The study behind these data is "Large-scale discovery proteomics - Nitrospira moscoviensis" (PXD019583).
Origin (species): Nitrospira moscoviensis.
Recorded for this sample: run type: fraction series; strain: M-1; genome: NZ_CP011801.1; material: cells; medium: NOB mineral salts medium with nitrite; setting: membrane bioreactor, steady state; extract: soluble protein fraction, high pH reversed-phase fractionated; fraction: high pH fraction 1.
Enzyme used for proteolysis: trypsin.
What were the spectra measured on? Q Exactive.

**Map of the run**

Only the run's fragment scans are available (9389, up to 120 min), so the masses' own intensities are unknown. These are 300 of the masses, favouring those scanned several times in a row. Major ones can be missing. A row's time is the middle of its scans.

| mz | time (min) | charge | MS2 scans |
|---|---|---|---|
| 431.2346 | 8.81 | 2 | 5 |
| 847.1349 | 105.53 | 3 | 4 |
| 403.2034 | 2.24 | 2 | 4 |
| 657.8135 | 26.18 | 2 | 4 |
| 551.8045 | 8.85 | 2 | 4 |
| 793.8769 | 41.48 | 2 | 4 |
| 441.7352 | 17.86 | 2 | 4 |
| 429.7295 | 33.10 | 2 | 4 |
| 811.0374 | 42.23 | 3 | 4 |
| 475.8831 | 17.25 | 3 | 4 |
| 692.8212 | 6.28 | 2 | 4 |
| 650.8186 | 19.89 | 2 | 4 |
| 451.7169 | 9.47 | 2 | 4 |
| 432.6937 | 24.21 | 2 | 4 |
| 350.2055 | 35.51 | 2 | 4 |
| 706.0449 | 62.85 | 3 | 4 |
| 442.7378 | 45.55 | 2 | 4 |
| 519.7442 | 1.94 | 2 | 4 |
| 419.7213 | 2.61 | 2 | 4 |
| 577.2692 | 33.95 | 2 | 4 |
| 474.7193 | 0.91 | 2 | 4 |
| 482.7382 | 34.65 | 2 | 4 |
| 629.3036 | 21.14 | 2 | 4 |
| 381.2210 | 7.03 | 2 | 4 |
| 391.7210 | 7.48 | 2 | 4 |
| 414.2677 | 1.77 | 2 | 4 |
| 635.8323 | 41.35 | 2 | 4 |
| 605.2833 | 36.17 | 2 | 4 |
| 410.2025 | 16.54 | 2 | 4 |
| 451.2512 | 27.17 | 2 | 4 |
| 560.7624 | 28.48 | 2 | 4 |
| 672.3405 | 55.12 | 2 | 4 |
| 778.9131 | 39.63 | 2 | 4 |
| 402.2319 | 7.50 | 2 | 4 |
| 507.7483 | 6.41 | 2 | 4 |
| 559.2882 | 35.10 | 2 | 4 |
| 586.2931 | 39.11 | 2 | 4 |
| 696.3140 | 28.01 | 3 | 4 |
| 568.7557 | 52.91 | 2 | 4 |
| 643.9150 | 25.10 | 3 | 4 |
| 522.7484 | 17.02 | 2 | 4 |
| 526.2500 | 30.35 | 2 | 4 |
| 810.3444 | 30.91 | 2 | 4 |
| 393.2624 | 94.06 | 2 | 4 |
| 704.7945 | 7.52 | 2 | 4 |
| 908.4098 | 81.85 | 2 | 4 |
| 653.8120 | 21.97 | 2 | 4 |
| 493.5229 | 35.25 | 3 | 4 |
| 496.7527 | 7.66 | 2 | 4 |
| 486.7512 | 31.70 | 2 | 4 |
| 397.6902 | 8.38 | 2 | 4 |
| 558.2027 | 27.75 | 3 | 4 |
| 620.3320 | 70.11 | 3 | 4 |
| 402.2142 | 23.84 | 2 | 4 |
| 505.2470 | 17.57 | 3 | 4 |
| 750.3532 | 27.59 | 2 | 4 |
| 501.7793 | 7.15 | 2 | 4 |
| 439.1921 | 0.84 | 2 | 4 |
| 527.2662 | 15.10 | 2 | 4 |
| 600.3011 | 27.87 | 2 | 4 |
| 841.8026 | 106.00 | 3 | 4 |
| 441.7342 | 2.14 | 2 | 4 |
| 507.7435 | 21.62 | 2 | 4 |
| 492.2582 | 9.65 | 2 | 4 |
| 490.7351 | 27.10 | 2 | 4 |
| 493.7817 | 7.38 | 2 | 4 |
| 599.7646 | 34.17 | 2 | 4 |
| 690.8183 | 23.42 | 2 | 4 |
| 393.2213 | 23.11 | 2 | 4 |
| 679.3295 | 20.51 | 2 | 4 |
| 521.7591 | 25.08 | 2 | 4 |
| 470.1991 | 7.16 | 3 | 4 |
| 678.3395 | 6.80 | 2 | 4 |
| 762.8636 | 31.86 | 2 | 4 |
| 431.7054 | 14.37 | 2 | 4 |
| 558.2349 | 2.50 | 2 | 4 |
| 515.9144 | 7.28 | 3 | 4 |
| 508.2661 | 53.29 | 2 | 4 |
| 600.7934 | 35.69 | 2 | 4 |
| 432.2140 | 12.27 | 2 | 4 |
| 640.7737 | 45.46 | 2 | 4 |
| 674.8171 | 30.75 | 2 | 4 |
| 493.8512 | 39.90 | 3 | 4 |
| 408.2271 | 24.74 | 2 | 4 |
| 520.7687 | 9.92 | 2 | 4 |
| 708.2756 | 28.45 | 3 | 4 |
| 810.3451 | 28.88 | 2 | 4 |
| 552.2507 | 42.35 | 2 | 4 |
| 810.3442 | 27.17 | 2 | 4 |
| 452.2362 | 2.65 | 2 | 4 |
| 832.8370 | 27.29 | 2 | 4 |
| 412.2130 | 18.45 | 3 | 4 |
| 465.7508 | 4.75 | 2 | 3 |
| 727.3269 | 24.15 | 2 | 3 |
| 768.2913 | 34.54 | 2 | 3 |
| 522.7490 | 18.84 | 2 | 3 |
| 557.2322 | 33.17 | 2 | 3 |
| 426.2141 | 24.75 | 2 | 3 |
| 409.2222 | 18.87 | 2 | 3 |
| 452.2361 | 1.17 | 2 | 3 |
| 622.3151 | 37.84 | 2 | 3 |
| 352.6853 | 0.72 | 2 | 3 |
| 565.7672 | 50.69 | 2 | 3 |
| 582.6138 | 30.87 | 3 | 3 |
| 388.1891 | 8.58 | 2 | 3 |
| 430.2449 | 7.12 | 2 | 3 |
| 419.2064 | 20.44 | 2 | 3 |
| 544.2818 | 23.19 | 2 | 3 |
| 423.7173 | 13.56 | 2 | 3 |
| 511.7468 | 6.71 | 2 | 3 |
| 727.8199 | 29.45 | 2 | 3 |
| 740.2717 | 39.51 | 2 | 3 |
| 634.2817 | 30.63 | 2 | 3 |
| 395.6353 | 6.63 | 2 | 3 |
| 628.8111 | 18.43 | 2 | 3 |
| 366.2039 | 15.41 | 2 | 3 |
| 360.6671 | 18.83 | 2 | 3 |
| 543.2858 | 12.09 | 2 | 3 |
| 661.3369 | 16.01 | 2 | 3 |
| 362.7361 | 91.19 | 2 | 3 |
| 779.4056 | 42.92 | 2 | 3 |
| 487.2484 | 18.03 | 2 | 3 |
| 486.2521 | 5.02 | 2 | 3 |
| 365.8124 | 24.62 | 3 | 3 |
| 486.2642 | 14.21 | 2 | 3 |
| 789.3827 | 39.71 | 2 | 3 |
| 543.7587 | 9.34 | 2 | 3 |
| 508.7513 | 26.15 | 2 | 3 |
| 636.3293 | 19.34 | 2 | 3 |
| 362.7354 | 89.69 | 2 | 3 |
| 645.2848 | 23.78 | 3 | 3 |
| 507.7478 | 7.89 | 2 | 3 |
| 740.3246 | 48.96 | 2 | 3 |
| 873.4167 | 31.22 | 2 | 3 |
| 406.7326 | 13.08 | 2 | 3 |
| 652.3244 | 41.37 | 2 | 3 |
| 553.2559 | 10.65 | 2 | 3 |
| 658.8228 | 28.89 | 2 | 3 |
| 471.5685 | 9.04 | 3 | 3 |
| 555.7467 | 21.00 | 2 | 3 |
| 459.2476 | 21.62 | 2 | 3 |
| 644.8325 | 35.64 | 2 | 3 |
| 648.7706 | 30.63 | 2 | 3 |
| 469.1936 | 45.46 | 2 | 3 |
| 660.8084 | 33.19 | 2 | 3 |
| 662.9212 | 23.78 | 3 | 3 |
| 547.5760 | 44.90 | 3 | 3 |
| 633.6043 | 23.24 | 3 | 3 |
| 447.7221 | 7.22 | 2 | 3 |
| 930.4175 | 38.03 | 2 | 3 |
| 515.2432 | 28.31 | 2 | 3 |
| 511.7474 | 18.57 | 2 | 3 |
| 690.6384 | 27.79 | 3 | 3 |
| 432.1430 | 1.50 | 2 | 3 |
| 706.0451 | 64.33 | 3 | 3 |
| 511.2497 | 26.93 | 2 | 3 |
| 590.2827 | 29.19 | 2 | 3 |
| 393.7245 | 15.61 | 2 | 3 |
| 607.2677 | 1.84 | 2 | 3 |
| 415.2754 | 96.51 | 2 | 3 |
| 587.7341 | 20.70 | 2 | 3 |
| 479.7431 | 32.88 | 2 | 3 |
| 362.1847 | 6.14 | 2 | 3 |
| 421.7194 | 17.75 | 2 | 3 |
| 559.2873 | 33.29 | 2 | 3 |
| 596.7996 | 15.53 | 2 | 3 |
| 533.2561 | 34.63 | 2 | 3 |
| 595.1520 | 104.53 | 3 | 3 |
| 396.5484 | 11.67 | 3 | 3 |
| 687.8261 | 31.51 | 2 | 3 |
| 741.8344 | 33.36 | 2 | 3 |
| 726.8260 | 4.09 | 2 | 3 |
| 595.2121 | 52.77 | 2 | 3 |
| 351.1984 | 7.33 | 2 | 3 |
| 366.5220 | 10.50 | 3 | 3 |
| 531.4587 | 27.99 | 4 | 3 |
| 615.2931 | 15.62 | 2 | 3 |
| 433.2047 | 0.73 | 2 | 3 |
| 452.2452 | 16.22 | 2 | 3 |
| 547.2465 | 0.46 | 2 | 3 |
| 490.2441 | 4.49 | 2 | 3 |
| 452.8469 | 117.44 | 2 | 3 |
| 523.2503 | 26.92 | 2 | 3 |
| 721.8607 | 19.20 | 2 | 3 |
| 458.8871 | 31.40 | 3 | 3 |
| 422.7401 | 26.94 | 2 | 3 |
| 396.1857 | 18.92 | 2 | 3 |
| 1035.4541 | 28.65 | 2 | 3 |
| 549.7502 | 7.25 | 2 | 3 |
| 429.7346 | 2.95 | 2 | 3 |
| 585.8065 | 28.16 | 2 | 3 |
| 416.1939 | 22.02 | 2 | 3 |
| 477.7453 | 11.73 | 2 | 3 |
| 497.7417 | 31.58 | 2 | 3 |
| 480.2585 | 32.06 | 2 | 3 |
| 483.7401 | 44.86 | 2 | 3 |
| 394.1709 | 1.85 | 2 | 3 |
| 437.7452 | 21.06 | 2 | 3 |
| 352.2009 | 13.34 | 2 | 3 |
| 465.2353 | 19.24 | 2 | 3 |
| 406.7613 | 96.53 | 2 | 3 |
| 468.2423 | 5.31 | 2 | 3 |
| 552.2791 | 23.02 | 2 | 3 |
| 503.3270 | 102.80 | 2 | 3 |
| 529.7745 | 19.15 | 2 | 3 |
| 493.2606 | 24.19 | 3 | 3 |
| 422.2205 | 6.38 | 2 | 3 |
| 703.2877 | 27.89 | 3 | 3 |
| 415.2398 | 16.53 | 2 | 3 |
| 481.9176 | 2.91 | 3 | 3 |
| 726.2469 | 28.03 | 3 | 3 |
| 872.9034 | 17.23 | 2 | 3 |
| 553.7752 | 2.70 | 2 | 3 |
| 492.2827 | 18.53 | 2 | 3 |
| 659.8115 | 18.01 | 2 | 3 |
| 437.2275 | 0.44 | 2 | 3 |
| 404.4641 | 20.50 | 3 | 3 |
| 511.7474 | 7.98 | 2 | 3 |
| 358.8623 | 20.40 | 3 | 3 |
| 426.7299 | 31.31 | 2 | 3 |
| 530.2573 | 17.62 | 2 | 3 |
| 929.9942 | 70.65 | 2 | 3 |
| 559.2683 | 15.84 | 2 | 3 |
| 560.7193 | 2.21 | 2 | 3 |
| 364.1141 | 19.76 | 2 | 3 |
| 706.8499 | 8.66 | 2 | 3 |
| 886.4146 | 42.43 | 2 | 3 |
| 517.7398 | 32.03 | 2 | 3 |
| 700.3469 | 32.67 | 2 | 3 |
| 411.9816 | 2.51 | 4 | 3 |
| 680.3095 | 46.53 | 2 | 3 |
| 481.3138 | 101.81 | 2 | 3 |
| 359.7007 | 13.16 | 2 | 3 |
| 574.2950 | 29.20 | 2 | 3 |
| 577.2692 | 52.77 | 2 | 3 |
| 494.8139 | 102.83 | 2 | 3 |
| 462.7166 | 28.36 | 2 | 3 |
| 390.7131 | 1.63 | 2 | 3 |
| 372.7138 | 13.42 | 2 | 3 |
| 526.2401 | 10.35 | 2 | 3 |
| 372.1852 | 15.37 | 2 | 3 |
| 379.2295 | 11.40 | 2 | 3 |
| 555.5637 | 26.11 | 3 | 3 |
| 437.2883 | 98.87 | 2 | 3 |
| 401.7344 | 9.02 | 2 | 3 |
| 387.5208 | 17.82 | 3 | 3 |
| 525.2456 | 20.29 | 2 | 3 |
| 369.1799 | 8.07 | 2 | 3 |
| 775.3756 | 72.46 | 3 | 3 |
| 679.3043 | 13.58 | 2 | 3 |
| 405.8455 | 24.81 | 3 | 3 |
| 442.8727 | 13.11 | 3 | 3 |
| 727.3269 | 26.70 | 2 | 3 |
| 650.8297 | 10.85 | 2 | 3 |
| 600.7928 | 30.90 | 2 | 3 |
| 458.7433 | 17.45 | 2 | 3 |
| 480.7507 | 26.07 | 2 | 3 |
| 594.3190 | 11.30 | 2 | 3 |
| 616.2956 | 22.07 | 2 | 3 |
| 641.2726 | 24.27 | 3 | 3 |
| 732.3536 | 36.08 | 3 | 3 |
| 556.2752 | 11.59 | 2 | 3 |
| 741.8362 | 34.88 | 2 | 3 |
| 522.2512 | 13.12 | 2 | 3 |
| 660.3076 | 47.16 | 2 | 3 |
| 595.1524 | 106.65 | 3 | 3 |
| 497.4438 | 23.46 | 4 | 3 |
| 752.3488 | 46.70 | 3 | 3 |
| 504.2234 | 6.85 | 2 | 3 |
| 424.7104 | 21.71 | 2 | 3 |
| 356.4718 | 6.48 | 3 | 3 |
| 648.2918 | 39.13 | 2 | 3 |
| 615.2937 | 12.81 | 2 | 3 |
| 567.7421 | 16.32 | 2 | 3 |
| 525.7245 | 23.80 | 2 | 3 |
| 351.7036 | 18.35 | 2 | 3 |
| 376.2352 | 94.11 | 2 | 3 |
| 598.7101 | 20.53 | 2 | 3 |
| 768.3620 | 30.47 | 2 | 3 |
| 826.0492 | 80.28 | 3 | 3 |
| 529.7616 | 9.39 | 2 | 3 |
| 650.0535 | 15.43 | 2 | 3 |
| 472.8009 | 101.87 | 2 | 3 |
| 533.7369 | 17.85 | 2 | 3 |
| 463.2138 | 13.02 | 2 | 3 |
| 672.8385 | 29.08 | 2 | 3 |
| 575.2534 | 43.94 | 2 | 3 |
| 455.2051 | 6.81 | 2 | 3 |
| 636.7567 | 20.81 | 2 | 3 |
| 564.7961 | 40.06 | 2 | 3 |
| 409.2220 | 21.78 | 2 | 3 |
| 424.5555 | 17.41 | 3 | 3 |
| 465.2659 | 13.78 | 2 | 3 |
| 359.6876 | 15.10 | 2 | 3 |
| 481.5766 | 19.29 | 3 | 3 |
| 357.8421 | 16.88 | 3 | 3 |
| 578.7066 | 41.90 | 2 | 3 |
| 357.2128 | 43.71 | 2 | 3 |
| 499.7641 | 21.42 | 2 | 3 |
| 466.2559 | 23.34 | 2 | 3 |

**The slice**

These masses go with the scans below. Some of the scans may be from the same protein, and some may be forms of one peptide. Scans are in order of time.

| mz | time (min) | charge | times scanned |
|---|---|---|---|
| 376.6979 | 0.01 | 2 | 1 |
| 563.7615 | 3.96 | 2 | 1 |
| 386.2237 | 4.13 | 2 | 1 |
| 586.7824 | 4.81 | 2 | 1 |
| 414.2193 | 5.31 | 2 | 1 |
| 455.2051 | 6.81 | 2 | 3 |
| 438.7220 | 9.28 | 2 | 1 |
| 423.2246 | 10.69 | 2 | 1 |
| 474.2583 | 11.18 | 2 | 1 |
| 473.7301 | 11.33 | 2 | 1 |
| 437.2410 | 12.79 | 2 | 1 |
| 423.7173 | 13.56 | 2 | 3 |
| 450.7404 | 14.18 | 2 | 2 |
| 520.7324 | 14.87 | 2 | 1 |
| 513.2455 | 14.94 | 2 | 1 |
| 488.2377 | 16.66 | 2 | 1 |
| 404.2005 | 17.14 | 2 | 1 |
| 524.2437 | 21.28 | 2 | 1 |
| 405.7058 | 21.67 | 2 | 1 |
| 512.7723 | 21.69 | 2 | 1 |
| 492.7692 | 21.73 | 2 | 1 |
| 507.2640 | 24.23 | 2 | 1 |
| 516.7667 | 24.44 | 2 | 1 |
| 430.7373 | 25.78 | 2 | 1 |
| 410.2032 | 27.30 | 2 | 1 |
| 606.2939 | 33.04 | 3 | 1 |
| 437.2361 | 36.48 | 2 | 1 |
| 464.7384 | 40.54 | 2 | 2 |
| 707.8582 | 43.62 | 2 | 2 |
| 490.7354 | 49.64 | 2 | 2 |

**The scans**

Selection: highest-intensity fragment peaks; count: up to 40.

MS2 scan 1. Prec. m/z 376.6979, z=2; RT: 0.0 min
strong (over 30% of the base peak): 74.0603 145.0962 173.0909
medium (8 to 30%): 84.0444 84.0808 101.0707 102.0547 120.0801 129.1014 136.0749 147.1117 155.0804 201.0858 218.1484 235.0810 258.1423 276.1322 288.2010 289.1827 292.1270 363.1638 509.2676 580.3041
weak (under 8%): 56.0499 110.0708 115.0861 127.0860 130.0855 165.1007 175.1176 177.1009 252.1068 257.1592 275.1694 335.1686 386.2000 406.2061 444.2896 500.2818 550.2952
Putative peptide: TAAGYAAK (near certain)
Fragment annotation: a1 74.0603; immonium K-NH3 84.0808; y1-H2O 129.1014; y1-NH3 130.0855; immonium Y 136.0749; a2 145.0962; y1 147.1117; b2-H2O 155.0804; b2 173.0909; y2 218.1484; y3 289.1827; internal-AGY 292.1270; internal-AAGY 363.1638; y5 509.2676; y6 580.3041

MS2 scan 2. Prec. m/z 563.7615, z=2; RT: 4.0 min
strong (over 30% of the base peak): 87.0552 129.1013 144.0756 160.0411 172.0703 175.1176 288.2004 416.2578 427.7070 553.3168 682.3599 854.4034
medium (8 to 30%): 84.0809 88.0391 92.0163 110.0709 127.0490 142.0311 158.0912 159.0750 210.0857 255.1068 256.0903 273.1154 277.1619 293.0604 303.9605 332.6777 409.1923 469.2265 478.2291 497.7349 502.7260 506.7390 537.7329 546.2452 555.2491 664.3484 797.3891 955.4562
Putative peptide: NGTGDEHQLR (near certain)
Fragment annotation: a1 87.0552; immonium D 88.0391; immonium H 110.0709; a2 144.0756; y1-NH3 158.0912; internal-GT 159.0750; b2 172.0703; y1 175.1176; b3-H2O 255.1068; b3-NH3 256.0903; b3 273.1154; y2 288.2004; y5-H2O(2+) 332.6777; y3 416.2578; y7(2+) 427.7070; y8-H2O(2+) 469.2265; y8(2+) 478.2291; y9-H2O(2+) 497.7349; y9(2+) 506.7390; y4 553.3168; precursor-NH3(2+) 555.2491; y5-H2O 664.3484; y5 682.3599; y6 797.3891; y7 854.4034; y8 955.4562

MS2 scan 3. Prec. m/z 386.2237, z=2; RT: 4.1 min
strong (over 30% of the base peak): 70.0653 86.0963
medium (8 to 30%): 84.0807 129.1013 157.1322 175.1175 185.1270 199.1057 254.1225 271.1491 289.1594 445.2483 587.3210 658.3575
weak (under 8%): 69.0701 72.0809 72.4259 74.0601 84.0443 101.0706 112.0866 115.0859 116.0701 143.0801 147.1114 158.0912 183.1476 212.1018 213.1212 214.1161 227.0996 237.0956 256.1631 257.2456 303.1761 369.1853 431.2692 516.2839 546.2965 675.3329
Putative peptide: IAAAAQAR (near certain)
Fragment annotation: immonium Q-NH3 84.0443; immonium L/I 86.0963; immonium Q 101.0706; immonium R-NH3 112.0866; internal-AA-CO 115.0859; internal-AA 143.0801; a2 157.1322; y1-NH3 158.0912; y1 175.1175; b2 185.1270; internal-AAA 214.1161; b3 256.1631; y4 445.2483; y5 516.2839; y6 587.3210; y7 658.3575

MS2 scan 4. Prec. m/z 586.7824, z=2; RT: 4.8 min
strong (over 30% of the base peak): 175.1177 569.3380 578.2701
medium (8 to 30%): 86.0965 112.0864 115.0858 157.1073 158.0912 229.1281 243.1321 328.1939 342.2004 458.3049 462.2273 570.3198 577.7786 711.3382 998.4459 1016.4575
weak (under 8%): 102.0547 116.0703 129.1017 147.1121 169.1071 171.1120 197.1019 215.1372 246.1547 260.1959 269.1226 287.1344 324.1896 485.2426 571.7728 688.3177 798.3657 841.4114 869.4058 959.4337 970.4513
Putative peptide: RGPSSPESAER (near certain)
Fragment annotation: immonium E 102.0547; immonium R-NH3 112.0864; y1-H2O 157.1073; y1-NH3 158.0912; y1 175.1177; b2-NH3 197.1019; y2-NH3 287.1344; y4 462.2273; b5 485.2426; precursor-H2O(2+) 577.7786; precursor-NH3(2+) 578.2701; y6 688.3177; b7 711.3382; b8 798.3657; a9 841.4114; b9 869.4058; y9 959.4337; a10 970.4513; b10 998.4459; y10 1016.4575

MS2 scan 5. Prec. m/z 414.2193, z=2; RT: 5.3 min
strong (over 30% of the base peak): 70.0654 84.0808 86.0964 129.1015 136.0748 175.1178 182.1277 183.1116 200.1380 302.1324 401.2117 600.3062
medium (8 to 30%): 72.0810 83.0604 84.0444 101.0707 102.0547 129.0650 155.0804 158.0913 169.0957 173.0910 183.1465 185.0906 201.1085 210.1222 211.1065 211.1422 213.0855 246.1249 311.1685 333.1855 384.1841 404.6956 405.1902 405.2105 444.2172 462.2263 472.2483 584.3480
Putative peptide: QVGAAPER (near certain)
Fragment annotation: immonium P 70.0654; immonium V 72.0810; immonium E-H2O 84.0444; a1 101.0707; immonium E 102.0547; y1-NH3 158.0913; y1 175.1178; a2 200.1380; b2-H2O 210.1222; b2-NH3 211.1065; y3-NH3 384.1841; y3 401.2117; precursor-H2O(2+) 405.2105; y4 472.2483; y6 600.3062

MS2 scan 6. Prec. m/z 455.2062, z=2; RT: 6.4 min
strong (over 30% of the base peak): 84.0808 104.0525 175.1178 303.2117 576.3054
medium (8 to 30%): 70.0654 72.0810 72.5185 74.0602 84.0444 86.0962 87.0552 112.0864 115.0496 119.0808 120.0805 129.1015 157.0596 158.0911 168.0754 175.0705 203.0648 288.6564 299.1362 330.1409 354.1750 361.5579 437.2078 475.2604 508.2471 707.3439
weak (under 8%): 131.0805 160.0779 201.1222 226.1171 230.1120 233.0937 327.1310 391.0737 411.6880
Putative peptide: no confident match

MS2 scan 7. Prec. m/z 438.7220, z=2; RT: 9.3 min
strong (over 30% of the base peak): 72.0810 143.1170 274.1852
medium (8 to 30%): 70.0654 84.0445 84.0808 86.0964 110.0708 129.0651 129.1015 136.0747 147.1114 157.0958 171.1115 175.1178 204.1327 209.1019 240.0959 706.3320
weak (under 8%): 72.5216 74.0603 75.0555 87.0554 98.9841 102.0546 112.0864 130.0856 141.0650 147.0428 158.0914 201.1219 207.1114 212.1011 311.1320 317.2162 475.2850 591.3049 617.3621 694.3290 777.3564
Putative peptide: VADTTDVR (very likely)
Fragment annotation: immonium V 72.0810; immonium T 74.0603; immonium R-NH3 112.0864; a2 143.1170; y1-NH3 158.0914; b2 171.1115; y1 175.1178; y2 274.1852; y5 591.3049; y6 706.3320

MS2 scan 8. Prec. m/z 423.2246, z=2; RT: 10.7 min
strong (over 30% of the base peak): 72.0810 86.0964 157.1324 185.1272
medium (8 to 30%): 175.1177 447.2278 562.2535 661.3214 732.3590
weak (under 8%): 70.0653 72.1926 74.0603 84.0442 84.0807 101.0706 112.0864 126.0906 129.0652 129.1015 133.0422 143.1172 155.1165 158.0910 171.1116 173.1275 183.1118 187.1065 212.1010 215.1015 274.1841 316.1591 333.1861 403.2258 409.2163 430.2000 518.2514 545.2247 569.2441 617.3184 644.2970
Putative peptide: LAVDNGTR (near certain)
Fragment annotation: immonium V 72.0810; immonium T 74.0603; immonium L/I 86.0964; immonium R-NH3 112.0864; internal-AV-CO 143.1172; a2 157.1324; y1-NH3 158.0910; internal-AV 171.1116; y1 175.1177; b2 185.1272; internal-VD-CO 187.1065; internal-VD 215.1015; y3-NH3 316.1591; y3 333.1861; y4-NH3 430.2000; y4 447.2278; y5-NH3 545.2247; y5 562.2535; y6-NH3 644.2970; y6 661.3214; y7 732.3590

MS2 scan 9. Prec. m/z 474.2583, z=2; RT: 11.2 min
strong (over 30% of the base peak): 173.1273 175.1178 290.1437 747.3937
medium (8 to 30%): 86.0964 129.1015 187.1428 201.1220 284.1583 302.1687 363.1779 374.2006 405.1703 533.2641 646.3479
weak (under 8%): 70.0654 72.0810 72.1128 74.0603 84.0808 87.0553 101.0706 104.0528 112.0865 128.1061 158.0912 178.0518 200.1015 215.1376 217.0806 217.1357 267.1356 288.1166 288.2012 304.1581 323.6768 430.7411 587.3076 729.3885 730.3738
Putative peptide: SITLKDDR (near certain)
Fragment annotation: immonium T 74.0603; immonium K-NH3 84.0808; immonium L/I 86.0964; immonium R-NH3 112.0865; y1-NH3 158.0912; a2 173.1273; y1 175.1178; internal-IT-CO 187.1428; b2 201.1220; internal-IT 215.1376; y4(2+) 267.1356; b3-H2O 284.1583; y2 290.1437; b3 302.1687; y5(2+) 323.6768; y6(2+) 374.2006; y3 405.1703; y7(2+) 430.7411; y4 533.2641; y5 646.3479; y6-H2O 729.3885; y6-NH3 730.3738; y6 747.3937

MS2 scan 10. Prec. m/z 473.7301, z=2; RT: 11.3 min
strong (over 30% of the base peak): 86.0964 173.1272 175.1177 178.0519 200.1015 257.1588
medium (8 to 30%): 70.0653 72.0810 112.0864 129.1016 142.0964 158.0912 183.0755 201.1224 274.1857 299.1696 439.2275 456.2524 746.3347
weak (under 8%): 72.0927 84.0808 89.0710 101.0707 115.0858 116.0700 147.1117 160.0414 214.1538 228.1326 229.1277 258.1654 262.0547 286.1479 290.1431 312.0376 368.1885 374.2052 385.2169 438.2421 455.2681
Putative peptide: SLGAEEGAGR (toss-up)
Fragment annotation: immonium L/I 86.0964; immonium R-NH3 112.0864; y1-NH3 158.0912; a2 173.1272; y1 175.1177; b2 201.1224; y3-NH3 286.1479; y8 746.3347

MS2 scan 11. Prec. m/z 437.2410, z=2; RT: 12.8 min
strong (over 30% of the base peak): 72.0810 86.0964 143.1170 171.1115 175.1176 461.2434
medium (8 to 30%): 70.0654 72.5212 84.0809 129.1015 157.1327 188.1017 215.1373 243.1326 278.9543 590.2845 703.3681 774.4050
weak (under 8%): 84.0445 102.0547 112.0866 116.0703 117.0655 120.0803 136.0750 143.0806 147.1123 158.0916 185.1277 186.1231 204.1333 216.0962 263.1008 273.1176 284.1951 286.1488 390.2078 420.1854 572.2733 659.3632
Putative peptide: VALEASQR (near certain)
Fragment annotation: immonium V 72.0810; immonium E-H2O 84.0445; immonium L/I 86.0964; immonium E 102.0547; immonium R-NH3 112.0866; a2 143.1170; internal-AL-CO 157.1327; y1-NH3 158.0916; b2 171.1115; y1 175.1176; internal-AL 185.1277; internal-SQ-CO 188.1017; internal-LE-CO 215.1373; internal-SQ 216.0962; internal-LE 243.1326; b3 284.1951; y2-NH3 286.1488; y3 390.2078; y4 461.2434; y5-H2O 572.2733; y5 590.2845; y6 703.3681; y7 774.4050

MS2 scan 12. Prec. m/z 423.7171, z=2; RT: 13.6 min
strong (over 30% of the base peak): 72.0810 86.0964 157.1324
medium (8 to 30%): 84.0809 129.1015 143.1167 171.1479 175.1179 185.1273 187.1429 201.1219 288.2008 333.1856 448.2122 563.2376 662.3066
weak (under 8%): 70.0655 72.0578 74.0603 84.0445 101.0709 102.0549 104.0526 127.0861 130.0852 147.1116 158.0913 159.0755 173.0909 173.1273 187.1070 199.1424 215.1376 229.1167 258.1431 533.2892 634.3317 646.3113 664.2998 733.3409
Compared with scan 8, the neutral mass is about 0.99 Da heavier. Shared peaks include scan 8's b2, y1 and y3. Shifted by that mass: that scan's y4 to 448.2122, y5 to 563.2376, y6 to 662.3066, y7 to 733.3409.
Putative peptide: LAVDN[Deamidated]GTR (near certain)
Fragment annotation: immonium V 72.0810; immonium T 74.0603; immonium L/I 86.0964; a2 157.1324; y1-NH3 158.0913; internal-GT 159.0755; y1 175.1179; b2 185.1273; y3 333.1856; y4 448.2122; y5 563.2376; y6 662.3066; y7 733.3409

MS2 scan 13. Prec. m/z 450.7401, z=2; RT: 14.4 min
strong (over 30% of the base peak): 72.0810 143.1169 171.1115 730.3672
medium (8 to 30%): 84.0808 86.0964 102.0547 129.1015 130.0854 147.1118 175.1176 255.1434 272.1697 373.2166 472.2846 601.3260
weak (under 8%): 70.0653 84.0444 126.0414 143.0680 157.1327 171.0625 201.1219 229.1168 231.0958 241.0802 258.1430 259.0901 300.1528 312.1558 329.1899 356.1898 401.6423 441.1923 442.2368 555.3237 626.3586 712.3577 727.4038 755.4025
Putative peptide: AVEEVTPR (near certain)
Fragment annotation: immonium P 70.0653; immonium V 72.0810; immonium E-H2O 84.0444; immonium E 102.0547; a2 143.1169; b2 171.1115; y1 175.1176; internal-VT 201.1219; internal-VE 229.1168; internal-EE-CO 231.0958; internal-EE-H2O 241.0802; y2-NH3 255.1434; internal-EE 259.0901; y2 272.1697; b3 300.1528; y3-NH3 356.1898; y3 373.2166; y4 472.2846; y5 601.3260; y6-H2O 712.3577; y6 730.3672

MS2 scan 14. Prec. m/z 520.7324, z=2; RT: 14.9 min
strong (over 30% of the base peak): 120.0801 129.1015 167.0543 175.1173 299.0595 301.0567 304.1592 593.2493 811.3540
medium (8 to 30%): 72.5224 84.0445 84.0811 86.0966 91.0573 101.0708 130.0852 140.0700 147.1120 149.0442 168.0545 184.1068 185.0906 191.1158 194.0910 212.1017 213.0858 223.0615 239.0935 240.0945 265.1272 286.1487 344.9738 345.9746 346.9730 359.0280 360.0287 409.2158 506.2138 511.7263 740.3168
Putative peptide: QTAFSSDER (near certain)
Fragment annotation: immonium E-H2O 84.0445; a1 101.0708; immonium F 120.0801; y1 175.1173; b2-H2O 212.1017; b2-NH3 213.0858; y2-H2O 286.1487; y2 304.1592; y4 506.2138; precursor-H2O(2+) 511.7263; y5 593.2493; y6 740.3168; y7 811.3540

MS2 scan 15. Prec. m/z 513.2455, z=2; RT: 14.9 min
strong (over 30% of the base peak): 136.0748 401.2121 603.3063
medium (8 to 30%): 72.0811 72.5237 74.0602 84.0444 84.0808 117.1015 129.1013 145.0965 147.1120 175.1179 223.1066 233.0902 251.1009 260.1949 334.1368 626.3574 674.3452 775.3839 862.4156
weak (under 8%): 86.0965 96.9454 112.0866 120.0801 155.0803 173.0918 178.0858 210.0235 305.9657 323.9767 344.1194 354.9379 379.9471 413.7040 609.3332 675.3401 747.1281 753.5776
Putative peptide: YSTAGGNDLK (near certain)
Fragment annotation: immonium T 74.0602; immonium K-NH3 84.0808; immonium L/I 86.0965; y1-H2O 129.1013; immonium Y 136.0748; internal-TA-CO 145.0965; y1 147.1120; internal-TA-H2O 155.0803; internal-TA 173.0918; a2 223.1066; b2-H2O 233.0902; b2 251.1009; y2 260.1949; b3-H2O 334.1368; internal-GGND 344.1194; y6 603.3063; y7 674.3452; y8 775.3839; y9 862.4156

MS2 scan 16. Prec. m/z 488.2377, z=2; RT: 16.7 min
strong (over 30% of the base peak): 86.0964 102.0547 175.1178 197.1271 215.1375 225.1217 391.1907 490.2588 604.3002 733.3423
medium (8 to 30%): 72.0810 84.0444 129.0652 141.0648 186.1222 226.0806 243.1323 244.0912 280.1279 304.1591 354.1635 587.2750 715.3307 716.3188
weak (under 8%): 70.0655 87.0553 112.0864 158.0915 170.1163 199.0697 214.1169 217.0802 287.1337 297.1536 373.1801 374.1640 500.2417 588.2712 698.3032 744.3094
Putative peptide: ELENVSER (near certain)
Fragment annotation: immonium V 72.0810; immonium E-H2O 84.0444; immonium L/I 86.0964; immonium N 87.0553; a1 102.0547; immonium R-NH3 112.0864; y1-NH3 158.0915; y1 175.1178; internal-NV-CO 186.1222; internal-SE-H2O 199.0697; internal-NV 214.1169; a2 215.1375; internal-SE 217.0802; b2-H2O 225.1217; internal-EN-H2O 226.0806; b2 243.1323; internal-EN 244.0912; y2-NH3 287.1337; y2 304.1591; b3-H2O 354.1635; y3-H2O 373.1801; y3-NH3 374.1640; y3 391.1907; y4 490.2588; y5-NH3 587.2750; y5 604.3002; y6-H2O 715.3307; y6-NH3 716.3188; y6 733.3423

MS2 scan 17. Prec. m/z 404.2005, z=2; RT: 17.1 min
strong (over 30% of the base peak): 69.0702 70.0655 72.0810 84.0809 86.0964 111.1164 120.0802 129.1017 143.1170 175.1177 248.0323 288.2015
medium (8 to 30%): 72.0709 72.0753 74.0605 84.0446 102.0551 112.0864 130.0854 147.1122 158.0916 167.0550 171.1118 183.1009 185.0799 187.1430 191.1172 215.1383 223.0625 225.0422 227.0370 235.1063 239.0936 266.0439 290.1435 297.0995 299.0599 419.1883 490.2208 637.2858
Putative peptide: AVFAEDR (near certain)
Fragment annotation: immonium V 72.0810; immonium E-H2O 84.0446; immonium E 102.0551; immonium R-NH3 112.0864; immonium F 120.0802; a2 143.1170; y1-NH3 158.0916; b2 171.1118; y1 175.1177; y2 290.1435; y3 419.1883; y4 490.2208; y5 637.2858

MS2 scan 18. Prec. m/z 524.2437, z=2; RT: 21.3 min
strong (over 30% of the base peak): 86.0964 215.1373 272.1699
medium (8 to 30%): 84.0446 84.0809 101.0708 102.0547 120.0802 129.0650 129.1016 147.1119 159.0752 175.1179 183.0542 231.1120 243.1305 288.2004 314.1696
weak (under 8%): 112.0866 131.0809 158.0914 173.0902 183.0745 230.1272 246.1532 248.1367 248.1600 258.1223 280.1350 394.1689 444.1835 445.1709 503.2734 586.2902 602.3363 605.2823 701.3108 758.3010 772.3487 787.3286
Putative peptide: QFADAQDPR (near certain)
Fragment annotation: immonium Q-NH3 84.0446; a1 101.0708; immonium R-NH3 112.0866; immonium F 120.0802; y1-NH3 158.0914; y1 175.1179; a2 248.1367; b2-H2O 258.1223; y2 272.1699; b4-H2O 444.1835; b4-NH3 445.1709; y5 586.2902; y6 701.3108; b7-H2O 758.3010; y7 772.3487

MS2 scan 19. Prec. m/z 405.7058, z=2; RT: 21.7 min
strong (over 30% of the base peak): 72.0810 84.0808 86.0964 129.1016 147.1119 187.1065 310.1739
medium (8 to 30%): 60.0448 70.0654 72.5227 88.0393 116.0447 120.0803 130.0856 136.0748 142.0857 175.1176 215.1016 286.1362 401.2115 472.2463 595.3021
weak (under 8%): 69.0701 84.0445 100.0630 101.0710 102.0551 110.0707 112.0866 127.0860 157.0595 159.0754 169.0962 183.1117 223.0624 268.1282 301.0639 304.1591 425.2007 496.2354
Putative peptide: DVVADYK with an M+1 precursor (very likely) or [Gln->pyro-Glu]-QVGAAPER (long shot)
The evidence is split between these peptides.
Fragment annotation (top candidate): immonium V 72.0810; immonium K-NH3 84.0808; a1 88.0393; y1-H2O 129.1016; y1-NH3 130.0856; immonium Y 136.0748; y1 147.1119; a2 187.1065; b2 215.1016; internal-VAD 286.1362; y2 310.1739; y3 425.2007; y4 496.2354; y5 595.3021

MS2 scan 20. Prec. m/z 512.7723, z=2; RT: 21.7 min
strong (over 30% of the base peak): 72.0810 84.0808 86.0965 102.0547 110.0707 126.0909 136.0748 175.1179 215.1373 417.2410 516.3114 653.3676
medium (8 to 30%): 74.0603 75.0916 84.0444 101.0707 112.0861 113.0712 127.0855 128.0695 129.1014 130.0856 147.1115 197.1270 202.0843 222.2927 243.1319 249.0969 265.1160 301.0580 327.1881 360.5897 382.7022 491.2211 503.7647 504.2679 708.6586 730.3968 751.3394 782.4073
Putative peptide: ELEHVIER (near certain)
Fragment annotation: immonium V 72.0810; immonium E-H2O 84.0444; immonium L/I 86.0965; a1 102.0547; immonium H 110.0707; immonium R-NH3 112.0861; y1 175.1179; a2 215.1373; b2 243.1319; y5(2+) 327.1881; y6-H2O(2+) 382.7022; y3 417.2410; b4-H2O 491.2211; precursor-H2O(2+) 503.7647; precursor-H2O(2+) 13C 504.2679; y4 516.3114; y5 653.3676; y6 782.4073

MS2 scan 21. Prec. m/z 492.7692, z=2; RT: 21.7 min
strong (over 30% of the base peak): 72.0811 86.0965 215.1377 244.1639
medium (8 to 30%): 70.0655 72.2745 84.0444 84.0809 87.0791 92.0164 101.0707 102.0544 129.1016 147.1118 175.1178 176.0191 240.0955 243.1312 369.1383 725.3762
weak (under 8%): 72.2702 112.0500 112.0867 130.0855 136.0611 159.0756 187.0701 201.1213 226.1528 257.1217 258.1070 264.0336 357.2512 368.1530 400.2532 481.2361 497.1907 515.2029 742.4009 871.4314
Putative peptide: LEQQELPK (near certain)
Fragment annotation: immonium P 70.0655; immonium E-H2O 84.0444; immonium K-NH3 84.0809; immonium L/I 86.0965; immonium Q 101.0707; immonium E 102.0544; y1-H2O 129.1016; y1-NH3 130.0855; y1 147.1118; a2 215.1377; y2-H2O 226.1528; internal-EQ-H2O 240.0955; b2 243.1312; y2 244.1639; internal-QQ 257.1217; internal-EQ 258.1070; y3 357.2512; b4-H2O 481.2361; internal-EQQE 515.2029; y6-NH3 725.3762; y6 742.4009; y7 871.4314

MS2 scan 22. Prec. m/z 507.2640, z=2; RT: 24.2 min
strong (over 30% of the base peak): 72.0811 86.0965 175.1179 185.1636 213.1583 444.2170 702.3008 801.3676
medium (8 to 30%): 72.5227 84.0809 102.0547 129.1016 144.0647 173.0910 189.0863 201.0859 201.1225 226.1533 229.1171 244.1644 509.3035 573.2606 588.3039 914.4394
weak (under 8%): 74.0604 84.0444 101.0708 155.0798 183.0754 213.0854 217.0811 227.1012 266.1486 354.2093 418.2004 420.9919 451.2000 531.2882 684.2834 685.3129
Putative peptide: VLVEEGPDR (near certain)
Fragment annotation: immonium V 72.0811; immonium E-H2O 84.0444; immonium L/I 86.0965; immonium E 102.0547; internal-GP 155.0798; y1 175.1179; a2 185.1636; internal-VE-CO 201.1225; internal-PD 213.0854; b2 213.1583; internal-VE 229.1171; y4 444.2170; y5 573.2606; y6-H2O 684.2834; y6 702.3008; y7 801.3676

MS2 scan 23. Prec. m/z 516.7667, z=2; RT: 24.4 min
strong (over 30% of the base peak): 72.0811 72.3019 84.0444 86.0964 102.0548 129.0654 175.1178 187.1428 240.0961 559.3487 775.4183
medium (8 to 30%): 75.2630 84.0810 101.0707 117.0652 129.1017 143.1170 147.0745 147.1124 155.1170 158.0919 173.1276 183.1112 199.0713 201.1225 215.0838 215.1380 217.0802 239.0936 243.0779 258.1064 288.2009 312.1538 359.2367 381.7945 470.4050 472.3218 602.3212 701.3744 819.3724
Putative peptide: EQSESIALR (near certain)
Fragment annotation: immonium E-H2O 84.0444; immonium L/I 86.0964; immonium Q 101.0707; a1 102.0548; y1-NH3 158.0919; internal-SI-CO 173.1276; y1 175.1178; internal-SI-H2O 183.1112; internal-SE-H2O 199.0713; internal-SI 201.1225; internal-SE 217.0802; b2-H2O 240.0961; b2 258.1064; y2 288.2009; y3 359.2367; y4 472.3218; y5 559.3487; y7 775.4183

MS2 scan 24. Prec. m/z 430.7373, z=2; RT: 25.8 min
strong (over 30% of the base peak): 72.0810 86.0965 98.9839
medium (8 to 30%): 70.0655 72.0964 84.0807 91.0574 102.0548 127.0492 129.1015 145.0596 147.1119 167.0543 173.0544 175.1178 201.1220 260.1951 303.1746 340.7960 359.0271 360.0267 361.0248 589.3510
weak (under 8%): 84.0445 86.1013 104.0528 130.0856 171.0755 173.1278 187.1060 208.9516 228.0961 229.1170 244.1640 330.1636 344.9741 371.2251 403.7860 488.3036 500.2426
Putative peptide: GDVTVELK (very likely)
Fragment annotation: immonium V 72.0810; immonium E-H2O 84.0445; immonium K-NH3 84.0807; immonium L/I 86.0965; immonium E 102.0548; y1-H2O 129.1015; y1-NH3 130.0856; a2 145.0596; y1 147.1119; b2 173.0544; internal-VT-CO 173.1278; internal-VT 201.1220; internal-VE 229.1170; y2 260.1951; internal-TVE 330.1636; y3-H2O 371.2251; y4 488.3036; y5 589.3510

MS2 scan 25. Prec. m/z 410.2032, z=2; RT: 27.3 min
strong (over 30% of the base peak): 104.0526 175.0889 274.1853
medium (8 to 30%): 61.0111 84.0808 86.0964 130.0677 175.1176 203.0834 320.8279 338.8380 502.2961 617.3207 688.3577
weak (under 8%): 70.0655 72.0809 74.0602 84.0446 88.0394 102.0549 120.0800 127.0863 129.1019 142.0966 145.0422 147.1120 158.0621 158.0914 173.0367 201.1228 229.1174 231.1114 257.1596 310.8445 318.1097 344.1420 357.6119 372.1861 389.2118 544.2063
Putative peptide: MADLDVR (near certain)
Fragment annotation: immonium V 72.0809; immonium L/I 86.0964; immonium D 88.0394; immonium M 104.0526; y1-NH3 158.0914; a2 175.0889; y1 175.1176; internal-DL-CO 201.1228; b2 203.0834; internal-DL 229.1174; y2-NH3 257.1596; y2 274.1853; b3 318.1097; internal-DLD 344.1420; y3-NH3 372.1861; y3 389.2118; y4 502.2961; y5 617.3207; y6 688.3577

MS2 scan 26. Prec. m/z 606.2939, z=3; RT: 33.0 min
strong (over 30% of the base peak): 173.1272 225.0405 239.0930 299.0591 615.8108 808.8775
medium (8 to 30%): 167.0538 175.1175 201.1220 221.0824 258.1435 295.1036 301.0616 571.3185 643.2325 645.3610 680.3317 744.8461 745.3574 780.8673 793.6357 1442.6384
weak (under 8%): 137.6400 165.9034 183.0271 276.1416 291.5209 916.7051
Putative peptide: SLGAEEGAGREDGSLAAAR (very likely)
Fragment annotation: a2 173.1272; y1 175.1175; b2 201.1220; b3 258.1435; y6-NH3 571.3185; y13(2+) 615.8108; y7 645.3610; y14(2+) 680.3317; y15(2+) 744.8461; y17(2+) 808.8775

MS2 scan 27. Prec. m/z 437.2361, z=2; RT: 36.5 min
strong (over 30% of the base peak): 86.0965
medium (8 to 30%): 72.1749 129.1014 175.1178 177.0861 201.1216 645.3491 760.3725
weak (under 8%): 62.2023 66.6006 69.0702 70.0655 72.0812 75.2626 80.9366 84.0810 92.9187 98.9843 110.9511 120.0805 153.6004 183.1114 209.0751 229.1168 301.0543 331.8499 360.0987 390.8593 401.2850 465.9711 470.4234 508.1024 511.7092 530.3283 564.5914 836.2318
Putative peptide: IDDEILR (near certain)
Fragment annotation: immonium L/I 86.0965; y1 175.1178; a2 201.1216; b2 229.1168; internal-DDE 360.0987; y3 401.2850; y4 530.3283; y5 645.3491; y6 760.3725

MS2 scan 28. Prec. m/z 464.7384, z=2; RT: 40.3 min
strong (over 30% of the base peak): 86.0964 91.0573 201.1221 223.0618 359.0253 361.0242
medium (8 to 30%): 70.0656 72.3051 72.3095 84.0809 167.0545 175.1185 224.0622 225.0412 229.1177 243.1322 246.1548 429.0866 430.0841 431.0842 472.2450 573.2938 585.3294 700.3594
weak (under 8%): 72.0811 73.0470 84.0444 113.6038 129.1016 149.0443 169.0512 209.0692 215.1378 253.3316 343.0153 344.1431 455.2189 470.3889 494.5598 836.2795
Putative peptide: DIDLPEAR (near certain)
Fragment annotation: immonium P 70.0656; immonium E-H2O 84.0444; immonium L/I 86.0964; y1 175.1185; a2 201.1221; b2 229.1177; y2 246.1548; b3 344.1431; y4-NH3 455.2189; y4 472.2450; y5 585.3294; y6 700.3594

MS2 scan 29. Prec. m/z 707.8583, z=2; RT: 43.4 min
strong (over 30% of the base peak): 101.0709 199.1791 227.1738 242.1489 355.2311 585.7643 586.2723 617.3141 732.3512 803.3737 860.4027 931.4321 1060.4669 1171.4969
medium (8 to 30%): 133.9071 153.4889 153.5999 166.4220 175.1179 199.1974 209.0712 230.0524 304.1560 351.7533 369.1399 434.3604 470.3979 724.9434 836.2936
Putative peptide: LLQEAGADEELAR (near certain)
Fragment annotation: immonium Q 101.0709; y1 175.1179; a2 199.1791; b2 227.1738; internal-LQ 242.1489; b3 355.2311; y11-H2O(2+) 585.7643; y11-NH3(2+) 586.2723; y5 617.3141; y6 732.3512; y7 803.3737; y8 860.4027; y9 931.4321; y10 1060.4669; y11-NH3 1171.4969

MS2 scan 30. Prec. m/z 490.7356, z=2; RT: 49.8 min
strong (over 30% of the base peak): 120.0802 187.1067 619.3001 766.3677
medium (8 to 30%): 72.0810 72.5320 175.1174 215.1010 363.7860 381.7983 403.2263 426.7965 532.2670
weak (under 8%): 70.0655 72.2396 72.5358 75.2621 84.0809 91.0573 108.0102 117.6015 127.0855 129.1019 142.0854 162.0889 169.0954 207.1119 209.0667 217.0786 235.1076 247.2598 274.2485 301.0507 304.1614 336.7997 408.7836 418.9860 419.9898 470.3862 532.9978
Putative peptide: DVFSEVER (near certain)
Fragment annotation: immonium V 72.0810; immonium F 120.0802; y1 175.1174; a2 187.1067; internal-FS-CO 207.1119; b2 215.1010; internal-SE 217.0786; internal-FS 235.1076; y2 304.1614; y3 403.2263; y4 532.2670; y5 619.3001; y6 766.3677

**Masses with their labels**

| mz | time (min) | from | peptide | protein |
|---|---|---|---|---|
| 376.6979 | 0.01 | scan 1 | TAAGYAAK | Uncharacterized protein (A0A0K2G7X3) |
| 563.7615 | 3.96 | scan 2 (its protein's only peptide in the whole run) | NGTGDEHQLR | Uncharacterized protein (A0A0K2GGR2) (rests on one peptide) |
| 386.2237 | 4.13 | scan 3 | IAAAAQAR | Uncharacterized protein (A0A0K2G8A3) |
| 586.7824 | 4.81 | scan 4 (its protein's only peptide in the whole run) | RGPSSPESAER | DUF5069 domain-containing protein (A0A0K2GD62) (rests on one peptide) |
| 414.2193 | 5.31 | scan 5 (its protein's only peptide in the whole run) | QVGAAPER | phosphoglycolate phosphatase (A0A0K2GJ61) (rests on one peptide) |
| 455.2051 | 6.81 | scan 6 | not assigned | - |
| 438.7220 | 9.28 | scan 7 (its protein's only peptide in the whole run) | VADTTDVR | acrB (rests on one peptide) |
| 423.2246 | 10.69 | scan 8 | LAVDNGTR | yrbD |
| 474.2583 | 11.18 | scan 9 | SITLKDDR | yrbD |
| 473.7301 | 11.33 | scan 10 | SLGAEEGAGR (only a guess) | atoC, if the peptide is right |
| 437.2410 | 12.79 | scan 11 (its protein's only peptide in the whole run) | VALEASQR | Uncharacterized protein (A0A0K2GCI4) (rests on one peptide) |
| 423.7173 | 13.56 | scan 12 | LAVDN[Deamidated]GTR | yrbD |
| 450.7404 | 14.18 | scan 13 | AVEEVTPR | pheA |
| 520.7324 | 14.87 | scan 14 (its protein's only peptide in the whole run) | QTAFSSDER | focA (rests on one peptide) |
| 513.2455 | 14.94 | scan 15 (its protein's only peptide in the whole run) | YSTAGGNDLK | purF (rests on one peptide) |
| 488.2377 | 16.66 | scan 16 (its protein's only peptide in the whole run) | ELENVSER | Heat shock protein, Hsp20 family (A0A0K2GCK4) (rests on one peptide) |
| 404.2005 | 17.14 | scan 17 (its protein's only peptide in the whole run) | AVFAEDR | PIN domain-containing protein (A0A0K2GIK8) (rests on one peptide) |
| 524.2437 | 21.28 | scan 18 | QFADAQDPR | histidine kinase (A0A0K2GAI2) |
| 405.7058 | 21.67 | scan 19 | DVVADYK with an M+1 precursor | Putative Nitrite oxidoreductase, alpha subunit (A0A0K2GJY5) |
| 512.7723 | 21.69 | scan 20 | ELEHVIER | atoC |
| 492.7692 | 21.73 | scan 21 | LEQQELPK | histidine kinase (A0A0K2GAI2) |
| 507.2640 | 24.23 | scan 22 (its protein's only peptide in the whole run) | VLVEEGPDR | nadB (rests on one peptide) |
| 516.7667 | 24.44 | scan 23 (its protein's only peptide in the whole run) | EQSESIALR | histidine kinase (A0A0K2GDT8) (rests on one peptide) |
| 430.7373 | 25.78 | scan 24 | GDVTVELK | Uncharacterized protein (A0A0K2G8A3) |
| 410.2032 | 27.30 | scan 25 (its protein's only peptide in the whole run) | MADLDVR | TRAM domain-containing protein (A0A0K2GFY0) (rests on one peptide) |
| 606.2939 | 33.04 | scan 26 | SLGAEEGAGREDGSLAAAR | atoC |
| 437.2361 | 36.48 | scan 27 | IDDEILR | pheA |
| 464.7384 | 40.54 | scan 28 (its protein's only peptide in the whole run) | DIDLPEAR | Diaminopimelate decarboxylase (A0A0K2GGN1) (rests on one peptide) |
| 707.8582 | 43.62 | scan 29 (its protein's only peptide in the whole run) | LLQEAGADEELAR | Conserved exported protein (A0A0K2G9Y7) (rests on one peptide) |
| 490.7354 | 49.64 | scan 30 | DVFSEVER | pheA |

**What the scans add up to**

- Scans 3 and 24: 2 peptides of Uncharacterized protein (NITMOv2_0729, A0A0K2G8A3). These scans cover residues 41-48 and 121-128 of its 131 residues.
- Scans 8, 9 and 12: 2 peptides of Putative ABC transporter, periplasmic binding component, ATP-dependent toluene efflux transporter (yrbD, A0A0K2G8H8). These scans cover residues 69-76 and 81-88 of its 147 residues.
- Scans 13, 27 and 30: 3 peptides of Bifunctional chorismate mutase/prephenate dehydratase (pheA, A0A0K2G777). These scans cover residues 15-21, 124-131 and 337-344 of its 358 residues.
- Scans 18 and 21: 2 peptides of histidine kinase (NITMOv2_1523, A0A0K2GAI2). These scans cover residues 320-328 and 356-363 of its 512 residues.
- Scans 20 and 26: 2 peptides of Acetoacetate metabolism regulatory protein AtoC (atoC, A0A0K2GEA7). These scans cover residues 363-370 and 391-409 of its 458 residues. Scan 10 may belong here too.